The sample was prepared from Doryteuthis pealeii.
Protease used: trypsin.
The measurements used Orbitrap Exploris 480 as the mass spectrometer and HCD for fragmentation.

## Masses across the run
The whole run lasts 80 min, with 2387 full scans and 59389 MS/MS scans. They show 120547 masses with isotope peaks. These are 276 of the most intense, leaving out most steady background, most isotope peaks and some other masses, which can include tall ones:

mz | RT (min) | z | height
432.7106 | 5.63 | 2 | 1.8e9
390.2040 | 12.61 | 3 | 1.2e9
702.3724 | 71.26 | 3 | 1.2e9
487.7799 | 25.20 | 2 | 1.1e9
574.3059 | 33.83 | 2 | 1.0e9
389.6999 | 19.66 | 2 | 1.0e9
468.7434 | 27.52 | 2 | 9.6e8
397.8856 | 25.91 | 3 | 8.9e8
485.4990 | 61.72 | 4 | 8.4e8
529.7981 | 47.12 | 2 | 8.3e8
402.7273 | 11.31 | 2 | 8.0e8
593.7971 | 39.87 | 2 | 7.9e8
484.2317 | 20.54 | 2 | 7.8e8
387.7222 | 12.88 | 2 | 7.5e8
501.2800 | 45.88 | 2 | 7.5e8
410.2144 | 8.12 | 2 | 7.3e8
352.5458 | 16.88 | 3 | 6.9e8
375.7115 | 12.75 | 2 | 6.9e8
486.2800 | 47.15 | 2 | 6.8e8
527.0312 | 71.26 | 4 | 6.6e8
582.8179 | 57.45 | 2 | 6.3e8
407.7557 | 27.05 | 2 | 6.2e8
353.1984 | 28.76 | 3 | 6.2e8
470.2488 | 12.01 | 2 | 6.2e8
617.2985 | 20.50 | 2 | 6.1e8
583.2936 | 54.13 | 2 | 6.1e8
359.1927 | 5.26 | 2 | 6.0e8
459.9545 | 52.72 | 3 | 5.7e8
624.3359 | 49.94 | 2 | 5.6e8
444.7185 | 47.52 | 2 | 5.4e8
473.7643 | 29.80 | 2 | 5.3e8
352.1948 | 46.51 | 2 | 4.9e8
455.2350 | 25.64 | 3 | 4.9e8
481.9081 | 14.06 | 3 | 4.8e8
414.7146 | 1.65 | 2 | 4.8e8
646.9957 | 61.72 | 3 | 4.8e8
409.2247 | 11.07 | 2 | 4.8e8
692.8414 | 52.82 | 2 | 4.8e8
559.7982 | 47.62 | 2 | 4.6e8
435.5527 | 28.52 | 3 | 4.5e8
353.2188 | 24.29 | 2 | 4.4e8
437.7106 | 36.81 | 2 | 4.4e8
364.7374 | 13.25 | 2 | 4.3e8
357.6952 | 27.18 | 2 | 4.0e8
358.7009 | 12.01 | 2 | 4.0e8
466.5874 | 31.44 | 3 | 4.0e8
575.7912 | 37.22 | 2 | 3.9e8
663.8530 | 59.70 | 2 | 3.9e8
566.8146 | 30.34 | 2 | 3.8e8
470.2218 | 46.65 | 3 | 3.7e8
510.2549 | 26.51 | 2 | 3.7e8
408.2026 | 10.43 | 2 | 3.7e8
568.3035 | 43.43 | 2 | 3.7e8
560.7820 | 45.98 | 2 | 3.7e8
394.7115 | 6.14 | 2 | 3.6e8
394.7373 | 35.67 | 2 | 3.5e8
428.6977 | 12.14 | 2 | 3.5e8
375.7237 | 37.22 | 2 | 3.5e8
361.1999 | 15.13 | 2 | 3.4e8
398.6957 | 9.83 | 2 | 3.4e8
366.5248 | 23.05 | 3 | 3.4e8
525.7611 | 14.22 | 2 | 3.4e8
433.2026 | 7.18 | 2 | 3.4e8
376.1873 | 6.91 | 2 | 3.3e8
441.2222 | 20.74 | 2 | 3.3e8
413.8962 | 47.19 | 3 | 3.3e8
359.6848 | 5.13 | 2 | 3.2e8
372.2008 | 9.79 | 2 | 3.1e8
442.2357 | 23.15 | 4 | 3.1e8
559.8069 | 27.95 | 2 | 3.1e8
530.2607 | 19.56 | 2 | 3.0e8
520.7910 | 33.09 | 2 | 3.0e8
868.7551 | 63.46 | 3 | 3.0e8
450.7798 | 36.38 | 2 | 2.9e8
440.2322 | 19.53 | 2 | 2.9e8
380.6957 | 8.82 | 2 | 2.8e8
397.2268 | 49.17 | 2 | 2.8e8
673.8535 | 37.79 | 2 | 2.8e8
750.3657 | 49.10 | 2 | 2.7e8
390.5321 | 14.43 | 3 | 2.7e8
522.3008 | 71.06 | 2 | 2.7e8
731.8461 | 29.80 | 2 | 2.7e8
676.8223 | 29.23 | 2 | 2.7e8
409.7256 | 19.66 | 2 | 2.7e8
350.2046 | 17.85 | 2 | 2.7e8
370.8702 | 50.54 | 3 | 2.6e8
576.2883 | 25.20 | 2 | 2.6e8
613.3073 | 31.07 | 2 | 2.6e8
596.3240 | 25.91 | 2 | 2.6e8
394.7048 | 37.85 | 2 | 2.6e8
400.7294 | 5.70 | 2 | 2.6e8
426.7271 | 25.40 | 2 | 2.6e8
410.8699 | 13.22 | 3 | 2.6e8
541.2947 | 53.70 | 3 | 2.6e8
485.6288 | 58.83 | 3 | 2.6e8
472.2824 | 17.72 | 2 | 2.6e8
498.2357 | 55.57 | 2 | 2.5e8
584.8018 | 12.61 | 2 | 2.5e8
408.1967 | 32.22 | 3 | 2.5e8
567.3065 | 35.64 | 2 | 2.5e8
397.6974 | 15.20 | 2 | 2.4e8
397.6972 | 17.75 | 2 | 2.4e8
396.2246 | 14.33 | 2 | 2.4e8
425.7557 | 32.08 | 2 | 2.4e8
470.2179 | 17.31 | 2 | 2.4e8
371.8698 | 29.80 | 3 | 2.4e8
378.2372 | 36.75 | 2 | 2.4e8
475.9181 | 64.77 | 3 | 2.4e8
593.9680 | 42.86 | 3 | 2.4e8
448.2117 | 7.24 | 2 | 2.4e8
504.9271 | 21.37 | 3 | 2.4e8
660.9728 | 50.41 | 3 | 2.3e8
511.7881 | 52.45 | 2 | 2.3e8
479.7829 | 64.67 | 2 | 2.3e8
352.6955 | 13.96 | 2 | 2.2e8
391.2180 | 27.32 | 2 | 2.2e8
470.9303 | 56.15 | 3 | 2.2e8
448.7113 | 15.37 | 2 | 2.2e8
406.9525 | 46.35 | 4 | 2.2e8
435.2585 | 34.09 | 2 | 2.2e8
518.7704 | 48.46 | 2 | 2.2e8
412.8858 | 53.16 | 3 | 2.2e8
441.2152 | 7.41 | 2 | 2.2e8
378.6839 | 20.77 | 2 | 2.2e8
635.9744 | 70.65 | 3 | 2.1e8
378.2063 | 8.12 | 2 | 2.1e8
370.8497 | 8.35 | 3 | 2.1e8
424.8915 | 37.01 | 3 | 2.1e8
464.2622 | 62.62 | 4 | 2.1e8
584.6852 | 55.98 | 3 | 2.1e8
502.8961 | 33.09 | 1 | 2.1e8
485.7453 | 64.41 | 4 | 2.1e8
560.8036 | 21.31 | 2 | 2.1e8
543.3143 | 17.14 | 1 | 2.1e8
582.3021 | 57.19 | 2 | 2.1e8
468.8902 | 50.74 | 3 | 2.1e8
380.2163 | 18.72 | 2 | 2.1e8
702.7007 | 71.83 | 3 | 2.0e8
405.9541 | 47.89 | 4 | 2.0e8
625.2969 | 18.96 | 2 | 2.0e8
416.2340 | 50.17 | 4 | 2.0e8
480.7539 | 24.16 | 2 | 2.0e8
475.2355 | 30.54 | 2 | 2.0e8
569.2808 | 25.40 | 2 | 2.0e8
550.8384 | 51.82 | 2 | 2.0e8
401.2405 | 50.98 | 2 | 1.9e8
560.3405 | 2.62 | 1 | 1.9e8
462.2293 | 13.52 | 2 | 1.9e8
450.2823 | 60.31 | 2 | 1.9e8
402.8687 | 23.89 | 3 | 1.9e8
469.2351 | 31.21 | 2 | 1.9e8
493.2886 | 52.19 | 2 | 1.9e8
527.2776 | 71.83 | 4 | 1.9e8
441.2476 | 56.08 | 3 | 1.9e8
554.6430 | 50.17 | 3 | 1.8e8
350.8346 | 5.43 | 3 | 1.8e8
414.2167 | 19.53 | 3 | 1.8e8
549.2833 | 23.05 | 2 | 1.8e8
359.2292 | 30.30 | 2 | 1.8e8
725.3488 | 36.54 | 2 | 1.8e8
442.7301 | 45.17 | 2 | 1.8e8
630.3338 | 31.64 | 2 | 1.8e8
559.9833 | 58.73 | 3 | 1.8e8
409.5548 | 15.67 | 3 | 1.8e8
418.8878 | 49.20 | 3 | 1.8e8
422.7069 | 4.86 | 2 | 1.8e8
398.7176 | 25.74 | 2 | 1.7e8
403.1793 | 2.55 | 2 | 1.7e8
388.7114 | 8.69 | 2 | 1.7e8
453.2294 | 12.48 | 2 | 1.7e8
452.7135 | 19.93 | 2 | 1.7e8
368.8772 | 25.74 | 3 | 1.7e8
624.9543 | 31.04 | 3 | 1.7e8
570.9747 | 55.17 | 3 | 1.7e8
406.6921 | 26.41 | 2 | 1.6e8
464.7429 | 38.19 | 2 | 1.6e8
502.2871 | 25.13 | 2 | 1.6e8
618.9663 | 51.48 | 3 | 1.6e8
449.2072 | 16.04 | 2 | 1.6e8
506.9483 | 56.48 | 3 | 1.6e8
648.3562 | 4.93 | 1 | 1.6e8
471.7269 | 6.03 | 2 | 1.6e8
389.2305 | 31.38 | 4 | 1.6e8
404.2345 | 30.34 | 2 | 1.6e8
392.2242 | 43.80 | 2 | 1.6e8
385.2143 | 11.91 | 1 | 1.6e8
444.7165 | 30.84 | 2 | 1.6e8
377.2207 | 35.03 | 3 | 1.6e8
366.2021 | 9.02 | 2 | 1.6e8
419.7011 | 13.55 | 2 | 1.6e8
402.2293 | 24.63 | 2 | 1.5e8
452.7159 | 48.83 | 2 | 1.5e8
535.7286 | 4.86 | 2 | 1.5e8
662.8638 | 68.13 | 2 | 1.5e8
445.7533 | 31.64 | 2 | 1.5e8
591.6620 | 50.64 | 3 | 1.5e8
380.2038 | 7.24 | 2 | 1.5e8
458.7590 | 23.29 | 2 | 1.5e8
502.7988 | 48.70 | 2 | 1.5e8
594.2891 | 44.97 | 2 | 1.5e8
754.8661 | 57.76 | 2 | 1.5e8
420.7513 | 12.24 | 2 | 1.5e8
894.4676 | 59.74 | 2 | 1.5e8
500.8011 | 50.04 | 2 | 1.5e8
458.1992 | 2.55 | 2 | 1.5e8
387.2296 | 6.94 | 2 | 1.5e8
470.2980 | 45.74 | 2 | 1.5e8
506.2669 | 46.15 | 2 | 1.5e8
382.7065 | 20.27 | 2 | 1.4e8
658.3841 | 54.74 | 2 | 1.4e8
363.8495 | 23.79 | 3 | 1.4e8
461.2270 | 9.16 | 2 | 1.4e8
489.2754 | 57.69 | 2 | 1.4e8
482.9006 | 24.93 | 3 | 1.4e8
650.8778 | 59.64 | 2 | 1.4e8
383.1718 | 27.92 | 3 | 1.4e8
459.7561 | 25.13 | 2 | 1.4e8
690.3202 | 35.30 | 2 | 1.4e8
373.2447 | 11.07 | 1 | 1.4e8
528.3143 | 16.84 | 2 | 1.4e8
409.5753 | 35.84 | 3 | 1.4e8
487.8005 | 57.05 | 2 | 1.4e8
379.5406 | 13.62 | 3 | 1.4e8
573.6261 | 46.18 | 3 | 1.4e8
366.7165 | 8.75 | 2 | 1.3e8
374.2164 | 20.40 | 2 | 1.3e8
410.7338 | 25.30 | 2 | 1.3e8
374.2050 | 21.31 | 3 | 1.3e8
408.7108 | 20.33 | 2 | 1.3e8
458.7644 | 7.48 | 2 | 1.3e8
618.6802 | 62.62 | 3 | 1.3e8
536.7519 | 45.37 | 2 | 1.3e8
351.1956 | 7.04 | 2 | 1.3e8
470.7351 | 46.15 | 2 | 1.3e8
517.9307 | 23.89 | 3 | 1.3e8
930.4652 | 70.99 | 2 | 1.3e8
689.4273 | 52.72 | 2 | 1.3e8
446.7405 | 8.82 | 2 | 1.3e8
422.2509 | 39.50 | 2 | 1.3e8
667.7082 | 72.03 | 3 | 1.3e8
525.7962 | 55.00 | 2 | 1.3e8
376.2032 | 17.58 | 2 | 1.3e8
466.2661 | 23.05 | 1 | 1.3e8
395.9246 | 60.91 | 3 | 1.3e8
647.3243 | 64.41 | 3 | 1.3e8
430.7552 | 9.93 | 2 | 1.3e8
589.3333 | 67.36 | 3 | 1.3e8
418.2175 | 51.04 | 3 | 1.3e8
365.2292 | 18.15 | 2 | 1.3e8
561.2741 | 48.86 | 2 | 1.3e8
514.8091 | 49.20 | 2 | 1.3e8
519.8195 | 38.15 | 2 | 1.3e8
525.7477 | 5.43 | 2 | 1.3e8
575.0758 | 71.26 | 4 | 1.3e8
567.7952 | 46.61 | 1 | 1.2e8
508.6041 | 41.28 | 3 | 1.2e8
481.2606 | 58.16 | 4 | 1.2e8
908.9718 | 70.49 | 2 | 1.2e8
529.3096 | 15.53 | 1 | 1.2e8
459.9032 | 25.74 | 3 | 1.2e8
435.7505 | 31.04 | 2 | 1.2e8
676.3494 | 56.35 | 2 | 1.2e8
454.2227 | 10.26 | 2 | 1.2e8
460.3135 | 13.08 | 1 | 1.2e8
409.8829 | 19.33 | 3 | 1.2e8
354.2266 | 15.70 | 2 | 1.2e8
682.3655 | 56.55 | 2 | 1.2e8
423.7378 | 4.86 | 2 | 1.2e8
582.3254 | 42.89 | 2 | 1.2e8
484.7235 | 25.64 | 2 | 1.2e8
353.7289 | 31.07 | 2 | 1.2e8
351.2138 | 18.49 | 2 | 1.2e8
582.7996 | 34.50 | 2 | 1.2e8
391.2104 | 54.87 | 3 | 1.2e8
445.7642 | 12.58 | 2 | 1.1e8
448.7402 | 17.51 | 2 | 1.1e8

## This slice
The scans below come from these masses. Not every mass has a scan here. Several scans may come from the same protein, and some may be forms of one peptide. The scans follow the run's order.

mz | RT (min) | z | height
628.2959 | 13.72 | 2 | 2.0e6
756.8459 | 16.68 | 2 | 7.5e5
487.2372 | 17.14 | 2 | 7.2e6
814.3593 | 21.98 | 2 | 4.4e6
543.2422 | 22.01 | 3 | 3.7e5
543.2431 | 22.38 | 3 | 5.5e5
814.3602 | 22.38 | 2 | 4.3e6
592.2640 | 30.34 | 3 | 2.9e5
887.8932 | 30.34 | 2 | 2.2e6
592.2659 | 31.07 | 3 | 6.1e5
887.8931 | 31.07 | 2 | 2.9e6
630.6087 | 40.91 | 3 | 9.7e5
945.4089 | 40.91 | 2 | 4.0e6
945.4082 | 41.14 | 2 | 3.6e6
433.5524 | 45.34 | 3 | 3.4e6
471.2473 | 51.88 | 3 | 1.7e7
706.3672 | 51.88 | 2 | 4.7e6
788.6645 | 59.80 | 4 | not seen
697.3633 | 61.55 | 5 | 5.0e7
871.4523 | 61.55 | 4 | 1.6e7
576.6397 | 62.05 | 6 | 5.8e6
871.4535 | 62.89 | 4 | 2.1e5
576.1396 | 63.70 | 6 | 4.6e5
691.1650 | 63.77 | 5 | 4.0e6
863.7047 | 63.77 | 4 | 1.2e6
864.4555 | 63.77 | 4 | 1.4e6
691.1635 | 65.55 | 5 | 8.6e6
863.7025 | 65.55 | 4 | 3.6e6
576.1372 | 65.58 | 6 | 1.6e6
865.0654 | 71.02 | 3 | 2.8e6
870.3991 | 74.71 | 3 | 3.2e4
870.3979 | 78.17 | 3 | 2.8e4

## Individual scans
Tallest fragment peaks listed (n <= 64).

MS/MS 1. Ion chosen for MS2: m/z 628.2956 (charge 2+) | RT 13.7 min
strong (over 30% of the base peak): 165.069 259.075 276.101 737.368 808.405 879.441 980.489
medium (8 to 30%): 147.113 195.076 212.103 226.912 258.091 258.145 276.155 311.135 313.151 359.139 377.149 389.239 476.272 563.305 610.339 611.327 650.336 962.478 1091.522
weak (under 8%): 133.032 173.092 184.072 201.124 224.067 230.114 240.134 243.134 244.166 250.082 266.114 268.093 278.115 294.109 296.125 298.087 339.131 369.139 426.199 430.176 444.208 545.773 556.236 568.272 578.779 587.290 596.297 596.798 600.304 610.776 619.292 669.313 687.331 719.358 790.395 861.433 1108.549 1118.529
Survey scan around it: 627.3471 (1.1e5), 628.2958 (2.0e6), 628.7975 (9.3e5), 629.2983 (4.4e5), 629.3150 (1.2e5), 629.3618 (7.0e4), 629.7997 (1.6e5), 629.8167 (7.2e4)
Potential peptides: {"M(+15.99)QTAASSSSLEK": "high, 99%"}
Fragment ions: 147.113 (y1); 173.092 (internal TA); 201.124 (internal SL); 212.103 (b2-CH4SO); 230.114 (internal QT); 243.134 (internal LE); 258.091 (b2-H2O); 258.145 (y2-H2O); 259.075 (b2-NH3); 276.101 (b2); 276.155 (y2); 313.151 (b3-CH4SO); 359.139 (b3-H2O); 377.149 (b3); 389.239 (y3); 430.176 (b4-H2O); 476.272 (y4); 545.773 (y11-H2O^2); 563.305 (y5); 596.297 (precursor-CH4SO^2); 596.798 (precursor-CH4SO^2 iso1); 619.292 (precursor-H2O^2); 650.336 (y6); 719.358 (y7-H2O); 737.368 (y7); 790.395 (y8-H2O); 808.405 (y8); 861.433 (y9-H2O); 879.441 (y9); 962.478 (y10-H2O); 980.489 (y10); 1091.522 (y11-NH3); 1108.549 (y11)

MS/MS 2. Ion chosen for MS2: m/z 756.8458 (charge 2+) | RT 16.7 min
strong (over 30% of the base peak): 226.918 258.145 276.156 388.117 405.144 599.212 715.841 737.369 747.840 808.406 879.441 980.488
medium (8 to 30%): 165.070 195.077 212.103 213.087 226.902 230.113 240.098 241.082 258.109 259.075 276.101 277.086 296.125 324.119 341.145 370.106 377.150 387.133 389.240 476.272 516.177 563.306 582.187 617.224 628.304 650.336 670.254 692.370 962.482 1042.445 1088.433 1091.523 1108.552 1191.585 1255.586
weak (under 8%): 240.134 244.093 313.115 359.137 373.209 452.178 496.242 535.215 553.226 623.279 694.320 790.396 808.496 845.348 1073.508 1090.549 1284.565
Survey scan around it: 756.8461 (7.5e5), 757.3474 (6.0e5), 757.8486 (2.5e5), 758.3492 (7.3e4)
Against scan 1, this peptide measures about 257.10 Da heavier. Recurring here: that scan's y4, y5, y6, y7, y8, y9, y10 and y11.
Potential peptides: {"QEM(+15.99)QTAASSSSLEK": "high, 99%"}
Fragment ions: 230.113 (a2); 240.098 (b2-H2O); 241.082 (b2-NH3); 258.109 (b2); 258.145 (y2-H2O); 259.075 (internal EM(+15.99)-H2O); 276.101 (internal M(+15.99)Q); 276.156 (y2); 277.086 (internal EM(+15.99)); 341.145 (b3-CH4SO); 377.150 (a3); 387.133 (b3-H2O); 388.117 (b3-NH3); 389.240 (y3); 405.144 (b3); 476.272 (y4); 516.177 (b4-NH3); 563.306 (y5); 617.224 (b5-NH3); 650.336 (y6); 737.369 (y7); 747.840 (precursor-H2O^2); 790.396 (y8-H2O); 808.406 (y8); 845.348 (b8-H2O); 879.441 (y9); 962.482 (y10-H2O); 980.488 (y10); 1090.549 (y11-H2O); 1091.523 (y11-NH3); 1108.552 (y11); 1191.585 (y12-CH4SO); 1255.586 (y12)

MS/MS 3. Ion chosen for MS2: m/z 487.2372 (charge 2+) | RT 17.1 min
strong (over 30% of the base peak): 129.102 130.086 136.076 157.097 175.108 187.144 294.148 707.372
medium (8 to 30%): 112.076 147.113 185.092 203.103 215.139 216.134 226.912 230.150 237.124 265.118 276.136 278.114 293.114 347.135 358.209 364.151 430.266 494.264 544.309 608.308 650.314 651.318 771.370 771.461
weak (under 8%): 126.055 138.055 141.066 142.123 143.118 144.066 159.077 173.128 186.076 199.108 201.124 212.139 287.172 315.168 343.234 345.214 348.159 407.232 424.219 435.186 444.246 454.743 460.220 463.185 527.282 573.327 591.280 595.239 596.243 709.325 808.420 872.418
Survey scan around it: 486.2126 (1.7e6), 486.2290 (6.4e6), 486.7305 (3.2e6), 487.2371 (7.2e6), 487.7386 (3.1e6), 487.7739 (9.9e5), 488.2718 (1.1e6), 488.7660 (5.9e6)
Potential peptides: {"TTYNSIM(+15.99)K": "high, 99%"}
Fragment ions: 129.102 (y1-H2O); 130.086 (y1-NH3); 136.076 (immonium Y); 147.113 (y1); 173.128 (internal SI-CO); 175.108 (a2); 185.092 (b2-H2O); 201.124 (internal SI); 203.103 (b2); 230.150 (y2-CH4SO); 237.124 (internal TY-CO); 265.118 (internal TY); 276.136 (y2-H2O); 278.114 (internal YN); 294.148 (y2); 315.168 (internal NSI); 343.234 (y3-CH4SO); 348.159 (b3-H2O); 407.232 (y3); 430.266 (y4-CH4SO); 463.185 (b4-NH3); 494.264 (y4); 544.309 (y5-CH4SO); 591.280 (y5-NH3); 608.308 (y5); 707.372 (y6-CH4SO); 771.370 (y6); 808.420 (y7-CH4SO); 872.418 (y7)

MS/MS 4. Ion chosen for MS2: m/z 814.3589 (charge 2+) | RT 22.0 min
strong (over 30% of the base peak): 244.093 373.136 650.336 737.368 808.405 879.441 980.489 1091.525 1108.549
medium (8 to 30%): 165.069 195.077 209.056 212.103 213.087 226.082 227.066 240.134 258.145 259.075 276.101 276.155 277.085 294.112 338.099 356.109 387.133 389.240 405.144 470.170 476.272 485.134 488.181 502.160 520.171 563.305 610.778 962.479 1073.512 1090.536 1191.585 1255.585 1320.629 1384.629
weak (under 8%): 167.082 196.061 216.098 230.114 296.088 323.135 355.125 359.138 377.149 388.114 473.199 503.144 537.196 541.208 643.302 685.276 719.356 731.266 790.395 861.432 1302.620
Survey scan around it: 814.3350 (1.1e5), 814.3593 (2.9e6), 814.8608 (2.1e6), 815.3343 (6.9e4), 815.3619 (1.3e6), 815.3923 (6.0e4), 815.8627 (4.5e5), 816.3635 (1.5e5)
Relative to scan 2, the neutral mass is about 115.03 Da heavier. The peaks in common include that scan's y5, y6, y7, y8, y9, y10, y11 and y12. Moved by the same mass: scan 2's b2 to 373.136 (b3 here), b3 to 520.171 (b4 here).
Potential peptides: {"DQEM(+15.99)QTAASSSSLEK": "high, 99%"}
Fragment ions: 212.103 (internal QT-H2O); 216.098 (a2); 226.082 (b2-H2O); 227.066 (b2-NH3); 230.114 (internal QT); 244.093 (b2); 258.145 (y2-H2O); 259.075 (internal EM(+15.99)-H2O); 276.101 (internal M(+15.99)Q); 276.155 (y2); 277.085 (internal EM(+15.99)); 355.125 (b3-H2O); 356.109 (b3-NH3); 359.138 (internal M(+15.99)QT-H2O); 373.136 (b3); 377.149 (internal M(+15.99)QT); 387.133 (internal QEM(+15.99)-H2O); 389.240 (y3); 405.144 (internal QEM(+15.99)); 476.272 (y4); 502.160 (b4-H2O); 503.144 (b4-NH3); 520.171 (b4); 563.305 (y5); 650.336 (y6); 685.276 (b6-CH4SO); 719.356 (y7-H2O); 731.266 (b6-H2O); 737.368 (y7); 790.395 (y8-H2O); 808.405 (y8); 861.432 (y9-H2O); 879.441 (y9); 962.479 (y10-H2O); 980.489 (y10); 1090.536 (y11-H2O); 1091.525 (y11-NH3); 1108.549 (y11); 1191.585 (y12-CH4SO); 1255.585 (y12); 1320.629 (y13-CH4SO); 1384.629 (y13)

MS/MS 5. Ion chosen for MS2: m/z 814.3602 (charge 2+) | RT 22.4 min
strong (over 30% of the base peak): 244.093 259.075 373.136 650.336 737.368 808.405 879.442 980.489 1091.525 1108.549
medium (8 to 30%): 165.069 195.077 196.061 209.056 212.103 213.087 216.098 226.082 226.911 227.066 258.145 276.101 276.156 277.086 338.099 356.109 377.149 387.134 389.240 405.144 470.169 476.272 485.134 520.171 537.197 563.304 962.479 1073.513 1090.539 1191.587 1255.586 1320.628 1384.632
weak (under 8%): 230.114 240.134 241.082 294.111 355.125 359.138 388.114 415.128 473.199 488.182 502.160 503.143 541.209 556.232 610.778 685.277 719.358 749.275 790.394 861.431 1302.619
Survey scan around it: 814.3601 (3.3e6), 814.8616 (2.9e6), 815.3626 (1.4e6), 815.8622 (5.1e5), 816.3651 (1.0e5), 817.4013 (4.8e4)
Same precursor as scan 4 and at about the same time. Recurring here: that scan's y6, y7, y8, y9, y10, y11, y12 and y13.
Potential peptides: {"DQEM(+15.99)QTAASSSSLEK": "high, 99%"}
Fragment ions: 212.103 (internal QT-H2O); 216.098 (a2); 226.082 (b2-H2O); 227.066 (b2-NH3); 230.114 (internal QT); 244.093 (b2); 258.145 (y2-H2O); 259.075 (internal EM(+15.99)-H2O); 276.101 (internal M(+15.99)Q); 276.156 (y2); 277.086 (internal EM(+15.99)); 355.125 (b3-H2O); 356.109 (b3-NH3); 359.138 (internal M(+15.99)QT-H2O); 373.136 (b3); 377.149 (internal M(+15.99)QT); 387.134 (internal QEM(+15.99)-H2O); 389.240 (y3); 405.144 (internal QEM(+15.99)); 476.272 (y4); 502.160 (b4-H2O); 503.143 (b4-NH3); 520.171 (b4); 563.304 (y5); 650.336 (y6); 685.277 (b6-CH4SO); 719.358 (y7-H2O); 737.368 (y7); 749.275 (b6); 790.394 (y8-H2O); 808.405 (y8); 861.431 (y9-H2O); 879.442 (y9); 962.479 (y10-H2O); 980.489 (y10); 1090.539 (y11-H2O); 1091.525 (y11-NH3); 1108.549 (y11); 1191.587 (y12-CH4SO); 1255.586 (y12); 1320.628 (y13-CH4SO); 1384.632 (y13)

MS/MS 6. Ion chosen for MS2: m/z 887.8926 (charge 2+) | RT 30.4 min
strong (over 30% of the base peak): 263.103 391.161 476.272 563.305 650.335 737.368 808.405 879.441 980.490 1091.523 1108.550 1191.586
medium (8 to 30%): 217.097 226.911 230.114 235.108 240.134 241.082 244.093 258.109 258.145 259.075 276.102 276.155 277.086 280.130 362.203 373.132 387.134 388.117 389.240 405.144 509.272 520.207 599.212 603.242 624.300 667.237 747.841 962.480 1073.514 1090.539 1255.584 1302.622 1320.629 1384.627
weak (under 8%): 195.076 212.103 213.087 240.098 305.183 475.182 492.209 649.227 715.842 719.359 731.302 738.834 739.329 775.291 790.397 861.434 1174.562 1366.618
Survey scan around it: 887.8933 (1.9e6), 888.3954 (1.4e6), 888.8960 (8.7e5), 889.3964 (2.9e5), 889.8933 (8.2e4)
Against scan 5, the neutral mass is about 147.06 Da heavier. The peaks in common include that scan's y6, y7, y8, y9, y10, y11, y12 and y13. Moved by the same mass: that scan's b2 to 391.161 (b3 here), b3 to 520.207 (b4 here), b4 to 667.237 (b5 here).
Potential peptides: {"FDQEM(+15.99)QTAASSSSLEK": "high, 99%"}
Fragment ions: 212.103 (internal QT-H2O); 230.114 (internal QT); 235.108 (a2); 240.098 (internal QE-H2O); 244.093 (internal DQ); 258.109 (internal QE); 258.145 (y2-H2O); 259.075 (internal EM(+15.99)-H2O); 263.103 (b2); 276.102 (internal M(+15.99)Q); 276.155 (y2); 277.086 (internal EM(+15.99)); 387.134 (internal QEM(+15.99)-H2O); 389.240 (y3); 391.161 (b3); 405.144 (internal QEM(+15.99)); 476.272 (y4); 492.209 (a4); 520.207 (b4); 563.305 (y5); 603.242 (b5-CH4SO); 649.227 (b5-H2O); 650.335 (y6); 667.237 (b5); 719.359 (y7-H2O); 731.302 (b6-CH4SO); 737.368 (y7); 747.841 (y14-H2O^2); 790.397 (y8-H2O); 808.405 (y8); 861.434 (y9-H2O); 879.441 (y9); 962.480 (y10-H2O); 980.490 (y10); 1090.539 (y11-H2O); 1091.523 (y11-NH3); 1108.550 (y11); 1191.586 (y12-CH4SO); 1255.584 (y12); 1320.629 (y13-CH4SO); 1366.618 (y13-H2O); 1384.627 (y13)

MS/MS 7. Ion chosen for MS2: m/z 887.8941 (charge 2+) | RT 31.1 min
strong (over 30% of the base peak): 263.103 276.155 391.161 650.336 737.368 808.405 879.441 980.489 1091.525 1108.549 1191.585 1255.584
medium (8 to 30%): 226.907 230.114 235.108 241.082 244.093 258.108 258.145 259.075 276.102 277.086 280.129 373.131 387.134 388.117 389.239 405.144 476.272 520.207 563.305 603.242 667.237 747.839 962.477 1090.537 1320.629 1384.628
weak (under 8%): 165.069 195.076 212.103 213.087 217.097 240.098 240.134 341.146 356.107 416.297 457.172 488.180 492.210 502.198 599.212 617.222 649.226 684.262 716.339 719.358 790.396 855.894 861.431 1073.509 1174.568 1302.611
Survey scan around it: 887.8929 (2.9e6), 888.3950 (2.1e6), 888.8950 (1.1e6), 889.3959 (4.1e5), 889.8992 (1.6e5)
The same precursor as scan 6. Shared peaks include that scan's y6, y7, y8, y9, y10, y11, y12 and y13.
Potential peptides: {"FDQEM(+15.99)QTAASSSSLEK": "high, 99%"}
Fragment ions: 212.103 (internal QT-H2O); 230.114 (internal QT); 235.108 (a2); 240.098 (internal QE-H2O); 244.093 (internal DQ); 258.108 (internal QE); 258.145 (y2-H2O); 259.075 (internal EM(+15.99)-H2O); 263.103 (b2); 276.102 (internal M(+15.99)Q); 276.155 (y2); 277.086 (internal EM(+15.99)); 387.134 (internal QEM(+15.99)-H2O); 389.239 (y3); 391.161 (b3); 405.144 (internal QEM(+15.99)); 476.272 (y4); 492.210 (a4); 502.198 (b4-H2O); 520.207 (b4); 563.305 (y5); 603.242 (b5-CH4SO); 649.226 (b5-H2O); 650.336 (y6); 667.237 (b5); 719.358 (y7-H2O); 737.368 (y7); 747.839 (y14-H2O^2); 790.396 (y8-H2O); 808.405 (y8); 855.894 (precursor-CH4SO^2); 861.431 (y9-H2O); 879.441 (y9); 962.477 (y10-H2O); 980.489 (y10); 1090.537 (y11-H2O); 1091.525 (y11-NH3); 1108.549 (y11); 1191.585 (y12-CH4SO); 1255.584 (y12); 1320.629 (y13-CH4SO); 1384.628 (y13)

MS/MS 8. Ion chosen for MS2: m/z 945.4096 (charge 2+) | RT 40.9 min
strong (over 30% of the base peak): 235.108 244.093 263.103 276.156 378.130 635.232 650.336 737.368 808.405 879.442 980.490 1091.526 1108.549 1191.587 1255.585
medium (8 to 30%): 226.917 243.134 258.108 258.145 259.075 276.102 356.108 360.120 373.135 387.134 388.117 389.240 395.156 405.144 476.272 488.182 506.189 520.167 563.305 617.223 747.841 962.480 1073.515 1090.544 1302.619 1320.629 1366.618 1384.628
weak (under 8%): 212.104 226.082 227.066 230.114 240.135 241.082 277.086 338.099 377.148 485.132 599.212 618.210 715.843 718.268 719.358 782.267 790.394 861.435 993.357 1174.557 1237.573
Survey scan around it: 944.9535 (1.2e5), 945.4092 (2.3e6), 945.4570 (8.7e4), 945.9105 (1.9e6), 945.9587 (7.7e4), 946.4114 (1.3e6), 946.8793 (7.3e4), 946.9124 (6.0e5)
Relative to scan 7, this peptide measures about 115.03 Da heavier. Recurring here: that scan's y6, y7, y8, y9, y10, y11, y12 and y13. Shifted by that mass: scan 7's b2 to 378.130 (b3 here), b3 to 506.189 (b4 here), b4 to 635.232 (b5 here), b5 to 782.267 (b6 here).
Potential peptides: {"DFDQEM(+15.99)QTAASSSSLEK": "high, 99%"}
Fragment ions: 212.104 (internal QT-H2O); 230.114 (internal QT); 235.108 (a2); 243.134 (internal LE); 244.093 (internal DQ); 258.108 (internal QE); 258.145 (y2-H2O); 259.075 (internal EM(+15.99)-H2O); 263.103 (b2); 276.102 (internal M(+15.99)Q); 276.156 (y2); 277.086 (internal EM(+15.99)); 360.120 (b3-H2O); 373.135 (internal DQE); 377.148 (internal M(+15.99)QT); 378.130 (b3); 387.134 (internal QEM(+15.99)-H2O); 389.240 (y3); 405.144 (internal QEM(+15.99)); 476.272 (y4); 488.182 (b4-H2O); 506.189 (b4); 520.167 (internal DQEM(+15.99)); 563.305 (y5); 617.223 (b5-H2O); 618.210 (b5-NH3); 635.232 (b5); 650.336 (y6); 718.268 (b6-CH4SO); 719.358 (y7-H2O); 737.368 (y7); 747.841 (y14-H2O^2); 782.267 (b6); 790.394 (y8-H2O); 808.405 (y8); 861.435 (y9-H2O); 879.442 (y9); 962.480 (y10-H2O); 980.490 (y10); 993.357 (b8-H2O); 1090.544 (y11-H2O); 1091.526 (y11-NH3); 1108.549 (y11); 1191.587 (y12-CH4SO); 1237.573 (y12-H2O); 1255.585 (y12); 1320.629 (y13-CH4SO); 1366.618 (y13-H2O); 1384.628 (y13)

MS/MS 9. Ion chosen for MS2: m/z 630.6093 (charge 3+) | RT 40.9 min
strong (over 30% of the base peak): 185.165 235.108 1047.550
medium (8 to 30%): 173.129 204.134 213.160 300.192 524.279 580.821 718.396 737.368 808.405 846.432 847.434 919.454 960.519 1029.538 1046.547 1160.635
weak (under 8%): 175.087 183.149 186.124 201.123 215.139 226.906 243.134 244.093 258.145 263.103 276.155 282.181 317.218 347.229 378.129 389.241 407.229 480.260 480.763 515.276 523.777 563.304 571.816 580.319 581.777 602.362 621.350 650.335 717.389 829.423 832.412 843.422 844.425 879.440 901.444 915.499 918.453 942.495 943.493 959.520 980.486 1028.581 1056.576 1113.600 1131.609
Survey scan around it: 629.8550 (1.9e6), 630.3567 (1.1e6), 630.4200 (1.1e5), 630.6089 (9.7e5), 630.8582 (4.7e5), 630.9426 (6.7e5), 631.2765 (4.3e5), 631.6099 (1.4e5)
The same neutral mass as scan 8, in a different charge state and at about the same time. Recurring here: that scan's y2, y3, y5, y6, y7, y8, y9 and y10.
Potential peptides: {"DFDQEM(+15.99)QTAASSSSLEK": "high, 99%"}
Fragment ions: 235.108 (a2); 258.145 (y2-H2O); 263.103 (b2); 276.155 (y2); 378.129 (b3); 389.241 (y3); 563.304 (y5); 650.335 (y6); 737.368 (y7); 808.405 (y8); 879.440 (y9); 980.486 (y10)

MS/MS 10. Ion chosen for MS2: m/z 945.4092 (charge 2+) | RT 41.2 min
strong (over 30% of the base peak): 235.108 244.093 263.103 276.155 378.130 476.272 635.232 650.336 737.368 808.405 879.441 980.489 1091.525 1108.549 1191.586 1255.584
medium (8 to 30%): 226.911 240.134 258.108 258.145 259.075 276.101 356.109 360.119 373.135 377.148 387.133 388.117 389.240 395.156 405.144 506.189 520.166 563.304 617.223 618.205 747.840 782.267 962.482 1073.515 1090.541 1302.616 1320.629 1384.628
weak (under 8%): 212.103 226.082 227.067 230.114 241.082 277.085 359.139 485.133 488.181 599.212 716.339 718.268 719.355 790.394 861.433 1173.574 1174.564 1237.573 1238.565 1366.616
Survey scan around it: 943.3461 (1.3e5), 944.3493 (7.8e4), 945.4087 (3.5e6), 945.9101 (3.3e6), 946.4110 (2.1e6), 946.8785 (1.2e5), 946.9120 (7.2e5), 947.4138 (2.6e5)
The same precursor as scan 8 and at about the same time. The peaks in common include that scan's y6, y7, y8, y9, y10, y11, y12 and y13.
Potential peptides: {"DFDQEM(+15.99)QTAASSSSLEK": "high, 99%"}
Fragment ions: 212.103 (internal QT-H2O); 230.114 (internal QT); 235.108 (a2); 244.093 (internal DQ); 258.108 (internal QE); 258.145 (y2-H2O); 259.075 (internal EM(+15.99)-H2O); 263.103 (b2); 276.101 (internal M(+15.99)Q); 276.155 (y2); 277.085 (internal EM(+15.99)); 359.139 (internal M(+15.99)QT-H2O); 360.119 (b3-H2O); 373.135 (internal DQE); 377.148 (internal M(+15.99)QT); 378.130 (b3); 387.133 (internal QEM(+15.99)-H2O); 389.240 (y3); 405.144 (internal QEM(+15.99)); 476.272 (y4); 488.181 (b4-H2O); 506.189 (b4); 563.304 (y5); 617.223 (b5-H2O); 618.205 (b5-NH3); 635.232 (b5); 650.336 (y6); 718.268 (b6-CH4SO); 719.355 (y7-H2O); 737.368 (y7); 747.840 (y14-H2O^2); 782.267 (b6); 790.394 (y8-H2O); 808.405 (y8); 861.433 (y9-H2O); 879.441 (y9); 962.482 (y10-H2O); 980.489 (y10); 1090.541 (y11-H2O); 1091.525 (y11-NH3); 1108.549 (y11); 1191.586 (y12-CH4SO); 1237.573 (y12-H2O); 1238.565 (y12-NH3); 1255.584 (y12); 1320.629 (y13-CH4SO); 1366.616 (y13-H2O); 1384.628 (y13)

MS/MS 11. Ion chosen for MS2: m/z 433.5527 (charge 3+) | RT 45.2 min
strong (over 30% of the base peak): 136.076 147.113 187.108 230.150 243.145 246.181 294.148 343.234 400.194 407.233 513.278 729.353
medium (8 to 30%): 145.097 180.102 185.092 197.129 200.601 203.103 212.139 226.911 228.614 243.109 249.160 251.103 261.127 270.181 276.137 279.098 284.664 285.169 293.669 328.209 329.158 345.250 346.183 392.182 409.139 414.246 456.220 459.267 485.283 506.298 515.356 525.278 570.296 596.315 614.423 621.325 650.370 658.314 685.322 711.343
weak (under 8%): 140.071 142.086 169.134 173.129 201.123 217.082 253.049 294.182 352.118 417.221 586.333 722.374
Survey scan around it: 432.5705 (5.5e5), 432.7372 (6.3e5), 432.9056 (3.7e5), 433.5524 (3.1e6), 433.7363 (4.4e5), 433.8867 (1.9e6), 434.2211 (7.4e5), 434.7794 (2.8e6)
Potential peptides: {"AGRDLTDYLM(+15.99)K": "high, 99%"}
Fragment ions: 136.076 (immonium Y); 147.113 (y1); 200.601 (b4^2); 230.150 (y2-CH4SO); 276.137 (y2-H2O); 285.169 (b3); 294.148 (y2); 329.158 (internal GRD); 343.234 (y3-CH4SO); 392.182 (internal DYL); 400.194 (b4); 407.233 (y3); 485.283 (a5); 506.298 (y4-CH4SO); 513.278 (b5); 570.296 (y4); 596.315 (b6-H2O); 621.325 (y5-CH4SO); 685.322 (y5); 711.343 (b7-H2O); 722.374 (y6-CH4SO); 729.353 (b7)

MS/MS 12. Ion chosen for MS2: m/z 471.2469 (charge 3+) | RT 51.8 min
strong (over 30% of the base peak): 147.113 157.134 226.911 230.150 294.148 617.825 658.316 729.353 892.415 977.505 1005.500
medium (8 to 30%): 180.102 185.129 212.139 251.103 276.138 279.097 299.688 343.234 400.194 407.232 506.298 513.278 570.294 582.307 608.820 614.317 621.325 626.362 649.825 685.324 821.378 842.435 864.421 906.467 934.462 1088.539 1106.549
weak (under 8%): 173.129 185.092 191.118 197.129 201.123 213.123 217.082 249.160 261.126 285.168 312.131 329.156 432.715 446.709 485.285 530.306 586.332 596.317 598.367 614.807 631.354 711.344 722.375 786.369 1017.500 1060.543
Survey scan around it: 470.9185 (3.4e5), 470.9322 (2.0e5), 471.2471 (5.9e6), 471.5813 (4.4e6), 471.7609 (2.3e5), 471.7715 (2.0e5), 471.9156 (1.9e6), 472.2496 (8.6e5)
Against scan 11, this peptide measures about 113.08 Da heavier. Shared peaks include that scan's y1, y2, y3, y4 and y5. Moved by the same mass: scan 11's b4 to 513.278 (b5 here), b5 to 626.362 (b6 here), b7 to 842.435 (b8 here).
Potential peptides: {"LAGRDLTDYLM(+15.99)K": "high, 99%"}
Fragment ions: 147.113 (y1); 157.134 (a2); 185.129 (b2); 191.118 (b4-NH3^2); 230.150 (y2-CH4SO); 276.138 (y2-H2O); 285.168 (internal AGR); 294.148 (y2); 329.156 (internal GRD); 343.234 (y3-CH4SO); 400.194 (internal AGRD); 407.232 (y3); 485.285 (a5); 506.298 (y4-CH4SO); 513.278 (b5); 570.294 (y4); 598.367 (a6); 617.825 (y11-CH4SO^2); 621.325 (y5-CH4SO); 626.362 (b6); 649.825 (y11^2); 685.324 (y5); 722.375 (y6-CH4SO); 786.369 (y6); 842.435 (b8); 977.505 (a9); 1005.500 (b9)

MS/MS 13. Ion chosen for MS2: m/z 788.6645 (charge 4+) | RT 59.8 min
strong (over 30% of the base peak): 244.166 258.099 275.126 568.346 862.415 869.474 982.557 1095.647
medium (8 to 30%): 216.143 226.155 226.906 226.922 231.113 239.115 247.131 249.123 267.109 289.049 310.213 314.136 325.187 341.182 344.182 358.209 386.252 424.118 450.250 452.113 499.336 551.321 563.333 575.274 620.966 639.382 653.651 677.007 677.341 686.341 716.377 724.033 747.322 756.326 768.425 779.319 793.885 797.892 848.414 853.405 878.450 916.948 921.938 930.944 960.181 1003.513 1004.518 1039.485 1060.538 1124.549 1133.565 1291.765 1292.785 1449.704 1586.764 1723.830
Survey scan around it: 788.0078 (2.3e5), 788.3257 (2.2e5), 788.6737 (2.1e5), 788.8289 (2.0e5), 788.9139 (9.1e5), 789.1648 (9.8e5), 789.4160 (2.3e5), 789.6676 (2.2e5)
Potential peptides: {"HHTFYNELRVAPEEHPVLLTEAPLNPK": "fairly high, 90%"}
Fragment ions: 226.155 (y2-H2O); 231.113 (internal TF-H2O); 239.115 (internal HT); 244.166 (y2); 247.131 (a2); 249.123 (internal TF); 267.109 (internal EH); 275.126 (b2); 310.213 (internal PVL); 325.187 (internal PLN); 341.182 (y3-NH3); 344.182 (internal LTE); 358.209 (y3); 551.321 (y5-NH3); 568.346 (y5); 575.274 (b14^3); 620.966 (b15^3); 639.382 (y6); 686.341 (b17^3); 724.033 (b18^3); 768.425 (y7); 797.892 (b13^2); 853.405 (b14-H2O^2); 862.415 (b14^2); 869.474 (y8); 921.938 (b15-H2O^2); 930.944 (b15^2); 982.557 (y9); 1095.647 (y10); 1133.565 (b19-NH3^2); 1291.765 (y12); 1723.830 (b14)

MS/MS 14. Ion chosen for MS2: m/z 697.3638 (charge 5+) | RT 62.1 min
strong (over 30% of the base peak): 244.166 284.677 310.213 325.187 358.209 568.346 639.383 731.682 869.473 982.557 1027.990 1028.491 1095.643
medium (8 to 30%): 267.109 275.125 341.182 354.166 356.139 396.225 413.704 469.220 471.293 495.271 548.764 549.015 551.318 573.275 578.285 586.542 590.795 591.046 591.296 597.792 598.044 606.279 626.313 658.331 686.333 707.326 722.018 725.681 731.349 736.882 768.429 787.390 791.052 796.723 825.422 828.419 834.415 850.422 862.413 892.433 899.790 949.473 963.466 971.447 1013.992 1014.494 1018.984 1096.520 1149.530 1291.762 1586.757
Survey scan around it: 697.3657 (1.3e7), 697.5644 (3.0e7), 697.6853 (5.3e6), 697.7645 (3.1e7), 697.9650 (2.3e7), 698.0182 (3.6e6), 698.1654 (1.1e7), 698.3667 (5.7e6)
Against scan 13, the neutral mass is about 331.15 Da heavier. The peaks in common include that scan's y3, y5, y6, y7, y8, y9, y10 and y12. Shifted by that mass, divided by the ion's charge: scan 13's b2 to 606.279 (b4 here), b13^2 to 963.466 (b15^2 here), b14^2 to 1027.990 (b16^2 here), b15^2 to 1096.520 (b17^2 here), b15^3 to 731.349 (b17^3 here).
Potential peptides: {"IW(+31.99)HHTFYNELRVAPEEHPVLLTEAPLNPK": "fairly high, 85%"}
Fragment ions: 244.166 (y2); 267.109 (internal EH); 275.125 (internal HH); 284.677 (y5^2); 310.213 (internal PVL); 325.187 (internal PLN); 341.182 (y3-NH3); 354.166 (b5^2); 356.139 (internal W(+31.99)H); 358.209 (y3); 396.225 (internal APLN); 469.220 (b3); 471.293 (y4); 551.318 (y5-NH3); 568.346 (y5); 578.285 (a4); 606.279 (b4); 639.383 (y6); 707.326 (b5); 731.349 (b17^3); 731.682 (b17^3 iso1); 768.429 (y7); 796.723 (b19^3); 834.415 (b20^3); 850.422 (b13^2); 869.473 (y8); 963.466 (b15^2); 982.557 (y9); 1018.984 (b16-H2O^2); 1027.990 (b16^2); 1028.491 (b16^2 iso1); 1095.643 (y10); 1096.520 (b17^2); 1291.762 (y12)

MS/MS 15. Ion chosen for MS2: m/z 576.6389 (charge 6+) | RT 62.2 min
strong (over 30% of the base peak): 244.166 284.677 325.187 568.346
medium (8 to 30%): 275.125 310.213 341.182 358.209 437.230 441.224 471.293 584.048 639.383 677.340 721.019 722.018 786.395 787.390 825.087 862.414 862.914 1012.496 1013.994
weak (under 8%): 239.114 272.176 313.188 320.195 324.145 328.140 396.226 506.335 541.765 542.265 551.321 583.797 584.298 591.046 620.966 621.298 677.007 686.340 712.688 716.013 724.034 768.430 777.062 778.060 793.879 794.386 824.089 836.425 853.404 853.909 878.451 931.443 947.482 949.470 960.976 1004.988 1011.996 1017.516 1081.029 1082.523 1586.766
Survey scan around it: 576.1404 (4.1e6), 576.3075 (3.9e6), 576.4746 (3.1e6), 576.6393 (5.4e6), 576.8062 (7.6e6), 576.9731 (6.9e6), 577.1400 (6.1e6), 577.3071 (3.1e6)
Potential peptides: {"IW(+3.99)HHTFYNELRVAPEEHPVLLTEAPLNPK": "very low, 30%"}
Fragment ions: 239.114 (internal HT); 244.166 (y2); 275.125 (internal HH); 284.677 (y5^2); 310.213 (internal PVL); 320.195 (y6^2); 325.187 (internal PLN); 328.140 (internal W(+3.99)H); 341.182 (y3-NH3); 358.209 (y3); 396.226 (internal APLN); 441.224 (b3); 471.293 (y4); 551.321 (y5-NH3); 568.346 (y5); 639.383 (y6); 722.018 (b17^3); 768.430 (y7); 787.390 (b19^3); 825.087 (b20^3); 836.425 (b13^2); 949.470 (b15^2); 1004.988 (b16-H2O^2); 1013.994 (b16^2); 1082.523 (b17^2)

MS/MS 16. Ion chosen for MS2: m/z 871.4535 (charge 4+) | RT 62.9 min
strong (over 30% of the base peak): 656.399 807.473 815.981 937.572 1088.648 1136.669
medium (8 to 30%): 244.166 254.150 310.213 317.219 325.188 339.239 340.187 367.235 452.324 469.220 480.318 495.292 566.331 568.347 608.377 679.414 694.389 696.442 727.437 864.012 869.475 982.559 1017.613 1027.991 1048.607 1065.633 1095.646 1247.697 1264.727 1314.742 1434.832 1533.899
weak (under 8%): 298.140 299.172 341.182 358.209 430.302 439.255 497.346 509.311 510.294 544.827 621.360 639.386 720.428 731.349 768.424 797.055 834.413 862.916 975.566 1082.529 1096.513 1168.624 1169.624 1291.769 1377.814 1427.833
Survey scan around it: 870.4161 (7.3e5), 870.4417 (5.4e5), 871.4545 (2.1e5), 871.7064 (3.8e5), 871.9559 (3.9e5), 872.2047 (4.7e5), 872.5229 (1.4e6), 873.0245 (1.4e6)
Potential peptides: {"IW(+31.99)HHTFYNELRVAPEEHPVLLTEAPLNPK": "very low, 35%"}
Fragment ions: 244.166 (y2); 341.182 (y3-NH3); 358.209 (y3); 469.220 (b3); 568.347 (y5); 639.386 (y6); 731.349 (b17^3); 768.424 (y7); 834.413 (b20^3); 869.475 (y8); 982.559 (y9); 1027.991 (b16^2); 1095.646 (y10); 1096.513 (b17^2); 1291.769 (y12)

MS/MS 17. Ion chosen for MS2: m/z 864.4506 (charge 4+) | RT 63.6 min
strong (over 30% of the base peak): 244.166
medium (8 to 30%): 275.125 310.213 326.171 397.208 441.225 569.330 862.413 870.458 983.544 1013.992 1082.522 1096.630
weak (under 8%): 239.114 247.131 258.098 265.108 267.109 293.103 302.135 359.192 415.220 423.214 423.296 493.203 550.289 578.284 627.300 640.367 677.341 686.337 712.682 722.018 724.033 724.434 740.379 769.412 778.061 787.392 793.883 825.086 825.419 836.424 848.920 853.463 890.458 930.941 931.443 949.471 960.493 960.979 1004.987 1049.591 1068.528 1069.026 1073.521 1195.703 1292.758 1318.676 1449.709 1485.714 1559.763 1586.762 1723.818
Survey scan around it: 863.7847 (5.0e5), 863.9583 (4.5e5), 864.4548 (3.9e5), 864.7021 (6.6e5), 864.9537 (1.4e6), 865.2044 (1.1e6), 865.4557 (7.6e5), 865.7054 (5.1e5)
Potential peptides: {"IW(+3.99)HHTFYNELRVAPEEHPVLLTEAPLNPK": "low, 40%"}
Fragment ions: 239.114 (internal HT); 244.166 (y2); 247.131 (internal HH-CO); 267.109 (internal EH); 275.125 (internal HH); 302.135 (internal TEA); 310.213 (internal PVL); 397.208 (internal VAPE); 415.220 (internal LTEA); 423.214 (b3-H2O); 423.296 (internal PVLL); 441.225 (b3); 493.203 (internal PEEH); 550.289 (a4); 578.284 (b4); 722.018 (b17^3); 787.392 (b19^3); 825.086 (b20^3); 825.419 (b20^3 iso1); 836.424 (b13^2); 949.471 (b15^2); 1004.987 (b16-H2O^2); 1013.992 (b16^2); 1073.521 (b17-H2O^2); 1082.522 (b17^2)

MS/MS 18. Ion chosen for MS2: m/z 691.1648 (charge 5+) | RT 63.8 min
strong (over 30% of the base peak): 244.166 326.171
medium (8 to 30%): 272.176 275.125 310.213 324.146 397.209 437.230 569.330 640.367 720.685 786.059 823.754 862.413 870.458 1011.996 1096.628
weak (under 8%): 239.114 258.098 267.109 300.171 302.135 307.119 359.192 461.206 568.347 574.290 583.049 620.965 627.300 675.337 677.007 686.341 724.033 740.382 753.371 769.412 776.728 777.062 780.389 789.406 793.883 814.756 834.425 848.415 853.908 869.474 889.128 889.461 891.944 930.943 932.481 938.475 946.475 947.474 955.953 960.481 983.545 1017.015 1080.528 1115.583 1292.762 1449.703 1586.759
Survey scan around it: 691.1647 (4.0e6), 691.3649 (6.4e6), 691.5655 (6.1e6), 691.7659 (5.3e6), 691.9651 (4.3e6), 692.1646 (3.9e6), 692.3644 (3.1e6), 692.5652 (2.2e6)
Potential peptides: {"IWHHTFYNELRVAPEEHPVLLTEAPLN(+0.98)PK": "high, 99%"}
Fragment ions: 239.114 (internal HT); 244.166 (y2); 267.109 (internal EH); 272.176 (a2); 275.125 (internal HH); 300.171 (b2); 302.135 (internal TEA); 310.213 (internal PVL); 324.146 (internal WH); 326.171 (internal PLN(+0.98)); 359.192 (y3); 397.209 (internal VAPE); 437.230 (b3); 461.206 (internal WHH); 569.330 (y5); 574.290 (b4); 640.367 (y6); 675.337 (b5); 720.685 (b17^3); 769.412 (y7); 786.059 (b19^3); 823.754 (b20^3); 834.425 (b13^2); 870.458 (y8); 938.475 (b15-H2O^2); 947.474 (b15^2); 983.545 (y9); 1011.996 (b16^2); 1080.528 (b17^2); 1096.628 (y10)

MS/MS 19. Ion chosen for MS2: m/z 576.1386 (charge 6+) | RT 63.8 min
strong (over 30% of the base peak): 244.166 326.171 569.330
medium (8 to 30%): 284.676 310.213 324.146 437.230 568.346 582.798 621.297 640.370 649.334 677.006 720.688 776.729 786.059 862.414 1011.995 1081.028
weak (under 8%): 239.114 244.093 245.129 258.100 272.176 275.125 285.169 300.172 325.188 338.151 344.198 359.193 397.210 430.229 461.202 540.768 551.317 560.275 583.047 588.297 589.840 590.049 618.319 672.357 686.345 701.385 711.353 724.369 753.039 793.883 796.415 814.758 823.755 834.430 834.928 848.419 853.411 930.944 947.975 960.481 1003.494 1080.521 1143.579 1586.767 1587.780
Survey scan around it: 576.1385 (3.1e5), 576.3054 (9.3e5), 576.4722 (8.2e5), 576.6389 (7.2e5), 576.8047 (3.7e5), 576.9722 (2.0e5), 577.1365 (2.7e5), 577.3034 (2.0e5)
Same neutral mass as scan 18, in a different charge state and at about the same time. Recurring here: scan 18's b17^2, b17^3, b19^3, b20^3, y2, y3, y5 and y6.
Potential peptides: {"IWHHTFYNELRVAPEEHPVLLTEAPLN(+0.98)PK": "fairly high, 85%"}
Fragment ions: 239.114 (internal HT); 244.093 (internal NE); 244.166 (y2); 272.176 (a2); 275.125 (internal HH); 285.169 (y5^2); 300.172 (b2); 310.213 (internal PVL); 324.146 (internal WH); 326.171 (internal PLN(+0.98)); 359.193 (y3); 397.210 (internal VAPE); 437.230 (b3); 461.202 (internal WHH); 569.330 (y5); 589.840 (y11-NH3^2); 640.370 (y6); 720.688 (b17^3); 753.039 (b18^3); 786.059 (b19^3); 823.755 (b20^3); 834.430 (b13^2); 834.928 (b13^2 iso1); 1003.494 (b16-NH3^2); 1011.995 (b16^2); 1080.521 (b17^2); 1081.028 (b17^2 iso1)

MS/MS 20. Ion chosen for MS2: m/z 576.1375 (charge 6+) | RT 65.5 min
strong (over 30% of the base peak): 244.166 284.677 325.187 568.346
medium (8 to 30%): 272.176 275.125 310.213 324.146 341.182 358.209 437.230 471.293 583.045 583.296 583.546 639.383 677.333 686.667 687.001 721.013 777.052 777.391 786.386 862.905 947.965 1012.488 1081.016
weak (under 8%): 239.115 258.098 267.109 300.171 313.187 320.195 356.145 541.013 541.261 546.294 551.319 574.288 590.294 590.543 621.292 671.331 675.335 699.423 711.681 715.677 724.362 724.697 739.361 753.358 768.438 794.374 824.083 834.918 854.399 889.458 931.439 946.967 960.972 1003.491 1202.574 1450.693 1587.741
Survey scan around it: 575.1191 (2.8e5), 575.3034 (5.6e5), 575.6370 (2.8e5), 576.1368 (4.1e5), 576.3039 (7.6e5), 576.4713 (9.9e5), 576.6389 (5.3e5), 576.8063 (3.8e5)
Same neutral mass as scan 18, in a different charge state, but 2 min later. A modification may sit on another residue here, which would move the fragments between the two sites. Shared peaks include that scan's b2, b3, b4, b5 and y2.
Potential peptides: {"IWHHTFYN(+0.98)ELRVAPEEHPVLLTEAPLNPK": "fairly high, 85%"}
Fragment ions: 239.115 (internal HT); 244.166 (y2); 267.109 (internal EH); 272.176 (a2); 275.125 (internal HH); 284.677 (y5^2); 300.171 (b2); 310.213 (internal PVL); 320.195 (y6^2); 324.146 (internal WH); 325.187 (internal PLN); 341.182 (y3-NH3); 356.145 (internal PEE); 358.209 (y3); 437.230 (b3); 471.293 (y4); 546.294 (a4); 551.319 (y5-NH3); 568.346 (y5); 574.288 (b4); 639.383 (y6); 675.335 (b5); 721.013 (b17^3); 753.358 (b18^3); 786.386 (b19^3); 824.083 (b20^3); 834.918 (b13^2); 947.965 (b15^2); 1003.491 (b16-H2O^2); 1012.488 (b16^2); 1081.016 (b17^2)

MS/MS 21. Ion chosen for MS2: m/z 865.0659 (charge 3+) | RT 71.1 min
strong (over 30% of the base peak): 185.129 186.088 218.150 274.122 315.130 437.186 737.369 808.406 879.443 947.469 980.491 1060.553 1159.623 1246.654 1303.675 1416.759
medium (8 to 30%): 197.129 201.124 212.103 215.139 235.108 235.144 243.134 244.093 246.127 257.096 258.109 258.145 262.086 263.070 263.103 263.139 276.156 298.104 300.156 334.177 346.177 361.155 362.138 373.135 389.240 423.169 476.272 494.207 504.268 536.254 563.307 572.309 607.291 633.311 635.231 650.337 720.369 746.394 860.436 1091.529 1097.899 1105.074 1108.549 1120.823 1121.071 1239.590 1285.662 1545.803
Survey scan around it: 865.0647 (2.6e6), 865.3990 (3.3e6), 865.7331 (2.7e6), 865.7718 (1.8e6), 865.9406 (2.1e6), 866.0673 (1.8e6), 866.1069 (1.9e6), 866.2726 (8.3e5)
Against scan 9, the neutral mass is about 703.37 Da heavier. The peaks in common include that scan's y2, y3, y5, y6, y7, y8, y9 and y10.
Potential peptides: {"LC(+57.02)YVALDFDQEMQTAASSSSLEK": "high, 99%"}
Fragment ions: 246.127 (a2); 258.145 (y2-H2O); 274.122 (b2); 276.156 (y2); 300.156 (internal ALD); 334.177 (internal YVA); 361.155 (internal MQT); 373.135 (internal DQE); 389.240 (y3); 423.169 (internal C(+57.02)YV); 437.186 (b3); 476.272 (y4); 494.207 (internal C(+57.02)YVA); 536.254 (b4); 563.307 (y5); 607.291 (b5); 633.311 (y6-NH3); 650.337 (y6); 720.369 (b6); 737.369 (y7); 808.406 (y8); 879.443 (y9); 980.491 (y10); 1091.529 (y11-NH3); 1108.549 (y11); 1239.590 (y12)

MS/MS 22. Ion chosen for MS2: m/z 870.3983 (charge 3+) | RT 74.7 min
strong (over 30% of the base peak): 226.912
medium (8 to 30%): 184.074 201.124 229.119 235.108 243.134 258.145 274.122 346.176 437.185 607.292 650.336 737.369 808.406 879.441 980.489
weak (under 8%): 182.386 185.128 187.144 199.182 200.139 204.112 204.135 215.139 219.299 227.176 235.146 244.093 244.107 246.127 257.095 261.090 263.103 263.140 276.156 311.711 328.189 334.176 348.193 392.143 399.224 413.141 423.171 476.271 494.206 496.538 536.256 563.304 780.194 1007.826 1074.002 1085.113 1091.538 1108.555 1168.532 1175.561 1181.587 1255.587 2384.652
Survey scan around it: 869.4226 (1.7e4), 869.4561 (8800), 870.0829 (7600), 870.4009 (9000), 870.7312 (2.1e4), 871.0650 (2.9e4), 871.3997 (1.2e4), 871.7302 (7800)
Relative to scan 21, the neutral mass is about 16.00 Da heavier. Recurring here: scan 21's y4, y5, y6, y7, y8, y9, y10 and y11. Shifted by that mass: that scan's y12 to 1255.587.
Potential peptides: {"LC(+57.02)YVALDFDQEM(+15.99)QTAASSSSLEK": "high, 99%"}
Fragment ions: 246.127 (a2); 258.145 (y2-H2O); 274.122 (b2); 276.156 (y2); 334.176 (internal YVA); 399.224 (internal VALD); 423.171 (internal C(+57.02)YV); 437.185 (b3); 476.271 (y4); 494.206 (internal C(+57.02)YVA); 536.256 (b4); 563.304 (y5); 607.292 (b5); 650.336 (y6); 737.369 (y7); 808.406 (y8); 879.441 (y9); 980.489 (y10); 1108.555 (y11); 1168.532 (y21^2); 1255.587 (y12)

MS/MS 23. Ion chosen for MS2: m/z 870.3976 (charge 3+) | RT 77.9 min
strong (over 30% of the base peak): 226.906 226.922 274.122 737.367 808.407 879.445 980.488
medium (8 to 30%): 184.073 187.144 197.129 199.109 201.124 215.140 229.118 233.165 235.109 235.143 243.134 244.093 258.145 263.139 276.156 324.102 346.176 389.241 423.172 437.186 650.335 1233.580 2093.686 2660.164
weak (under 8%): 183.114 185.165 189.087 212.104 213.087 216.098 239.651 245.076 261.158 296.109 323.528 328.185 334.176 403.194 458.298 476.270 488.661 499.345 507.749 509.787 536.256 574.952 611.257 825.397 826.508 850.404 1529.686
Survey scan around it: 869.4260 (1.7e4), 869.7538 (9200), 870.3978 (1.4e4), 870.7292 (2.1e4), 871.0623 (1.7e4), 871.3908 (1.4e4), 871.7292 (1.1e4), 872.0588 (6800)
The same precursor as scan 22, but 3 min later. Recurring here: that scan's b4, y2, y4, y6, y7, y8, y9 and y10.
Potential peptides: {"LC(+57.02)YVALDFDQEM(+15.99)QTAASSSSLEK": "high, 99%"}
Fragment ions: 258.145 (y2-H2O); 274.122 (b2); 276.156 (y2); 334.176 (internal YVA); 389.241 (y3); 423.172 (internal C(+57.02)YV); 437.186 (b3); 476.270 (y4); 536.256 (b4); 650.335 (y6); 737.367 (y7); 808.407 (y8); 879.445 (y9); 980.488 (y10)

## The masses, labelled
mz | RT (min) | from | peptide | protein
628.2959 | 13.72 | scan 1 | M(+15.99)QTAASSSSLEK | Beta actin (A4D0I0)
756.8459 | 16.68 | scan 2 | QEM(+15.99)QTAASSSSLEK | Beta actin (A4D0I0)
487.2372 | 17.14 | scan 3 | TTYNSIM(+15.99)K | Beta actin (A4D0I0)
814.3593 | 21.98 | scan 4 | DQEM(+15.99)QTAASSSSLEK | Beta actin (A4D0I0)
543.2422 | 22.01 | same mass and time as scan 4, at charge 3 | DQEM(+15.99)QTAASSSSLEK | Beta actin (A4D0I0)
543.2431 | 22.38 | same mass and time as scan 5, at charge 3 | DQEM(+15.99)QTAASSSSLEK | Beta actin (A4D0I0)
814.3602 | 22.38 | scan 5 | DQEM(+15.99)QTAASSSSLEK | Beta actin (A4D0I0)
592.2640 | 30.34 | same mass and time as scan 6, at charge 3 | FDQEM(+15.99)QTAASSSSLEK | Beta actin (A4D0I0)
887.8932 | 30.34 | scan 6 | FDQEM(+15.99)QTAASSSSLEK | Beta actin (A4D0I0)
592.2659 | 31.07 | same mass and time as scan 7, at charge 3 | FDQEM(+15.99)QTAASSSSLEK | Beta actin (A4D0I0)
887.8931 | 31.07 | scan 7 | FDQEM(+15.99)QTAASSSSLEK | Beta actin (A4D0I0)
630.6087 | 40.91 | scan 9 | DFDQEM(+15.99)QTAASSSSLEK | Beta actin (A4D0I0)
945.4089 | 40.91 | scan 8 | DFDQEM(+15.99)QTAASSSSLEK | Beta actin (A4D0I0)
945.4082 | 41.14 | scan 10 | DFDQEM(+15.99)QTAASSSSLEK | Beta actin (A4D0I0)
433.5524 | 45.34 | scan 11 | AGRDLTDYLM(+15.99)K | Beta actin (A4D0I0)
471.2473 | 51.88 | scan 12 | LAGRDLTDYLM(+15.99)K | Beta actin (A4D0I0)
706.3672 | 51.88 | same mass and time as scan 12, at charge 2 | LAGRDLTDYLM(+15.99)K | Beta actin (A4D0I0)
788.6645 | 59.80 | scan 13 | HHTFYNELRVAPEEHPVLLTEAPLNPK | Beta actin (A4D0I0)
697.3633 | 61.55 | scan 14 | IW(+31.99)HHTFYNELRVAPEEHPVLLTEAPLNPK | Beta actin (A4D0I0)
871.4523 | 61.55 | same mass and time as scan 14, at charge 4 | IW(+31.99)HHTFYNELRVAPEEHPVLLTEAPLNPK | Beta actin (A4D0I0)
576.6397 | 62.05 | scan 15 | IW(+3.99)HHTFYNELRVAPEEHPVLLTEAPLNPK (only a guess) | Beta actin (A4D0I0), if the peptide is right
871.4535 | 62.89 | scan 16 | IW(+31.99)HHTFYNELRVAPEEHPVLLTEAPLNPK (only a guess) | Beta actin (A4D0I0), if the peptide is right
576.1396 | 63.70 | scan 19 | IWHHTFYNELRVAPEEHPVLLTEAPLN(+0.98)PK | Beta actin (A4D0I0)
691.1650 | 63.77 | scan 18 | IWHHTFYNELRVAPEEHPVLLTEAPLN(+0.98)PK | Beta actin (A4D0I0)
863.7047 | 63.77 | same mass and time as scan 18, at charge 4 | IWHHTFYNELRVAPEEHPVLLTEAPLN(+0.98)PK | Beta actin (A4D0I0)
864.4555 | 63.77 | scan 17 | IW(+3.99)HHTFYNELRVAPEEHPVLLTEAPLNPK (only a guess) | Beta actin (A4D0I0), if the peptide is right
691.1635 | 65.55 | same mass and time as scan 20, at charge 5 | IWHHTFYN(+0.98)ELRVAPEEHPVLLTEAPLNPK | Beta actin (A4D0I0)
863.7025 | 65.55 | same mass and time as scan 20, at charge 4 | IWHHTFYN(+0.98)ELRVAPEEHPVLLTEAPLNPK | Beta actin (A4D0I0)
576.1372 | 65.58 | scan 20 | IWHHTFYN(+0.98)ELRVAPEEHPVLLTEAPLNPK | Beta actin (A4D0I0)
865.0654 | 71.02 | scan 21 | LC(+57.02)YVALDFDQEMQTAASSSSLEK | Beta actin (A4D0I0)
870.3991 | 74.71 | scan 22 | LC(+57.02)YVALDFDQEM(+15.99)QTAASSSSLEK | Beta actin (A4D0I0)
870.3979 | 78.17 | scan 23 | LC(+57.02)YVALDFDQEM(+15.99)QTAASSSSLEK | Beta actin (A4D0I0)

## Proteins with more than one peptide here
- Scans 1, 2, 3, 4, 5, 6, 7, 8, 9, 10, 11, 12, 13, 14, 18, 19, 20, 21, 22 and 23: 11 peptides of Beta actin (A4D0I0, Doryteuthis pealeii). These scans cover residues 85-113, 180-191, 216-238 and 277-284 of its 375 residues. Scans 15, 16 and 17 may belong here too.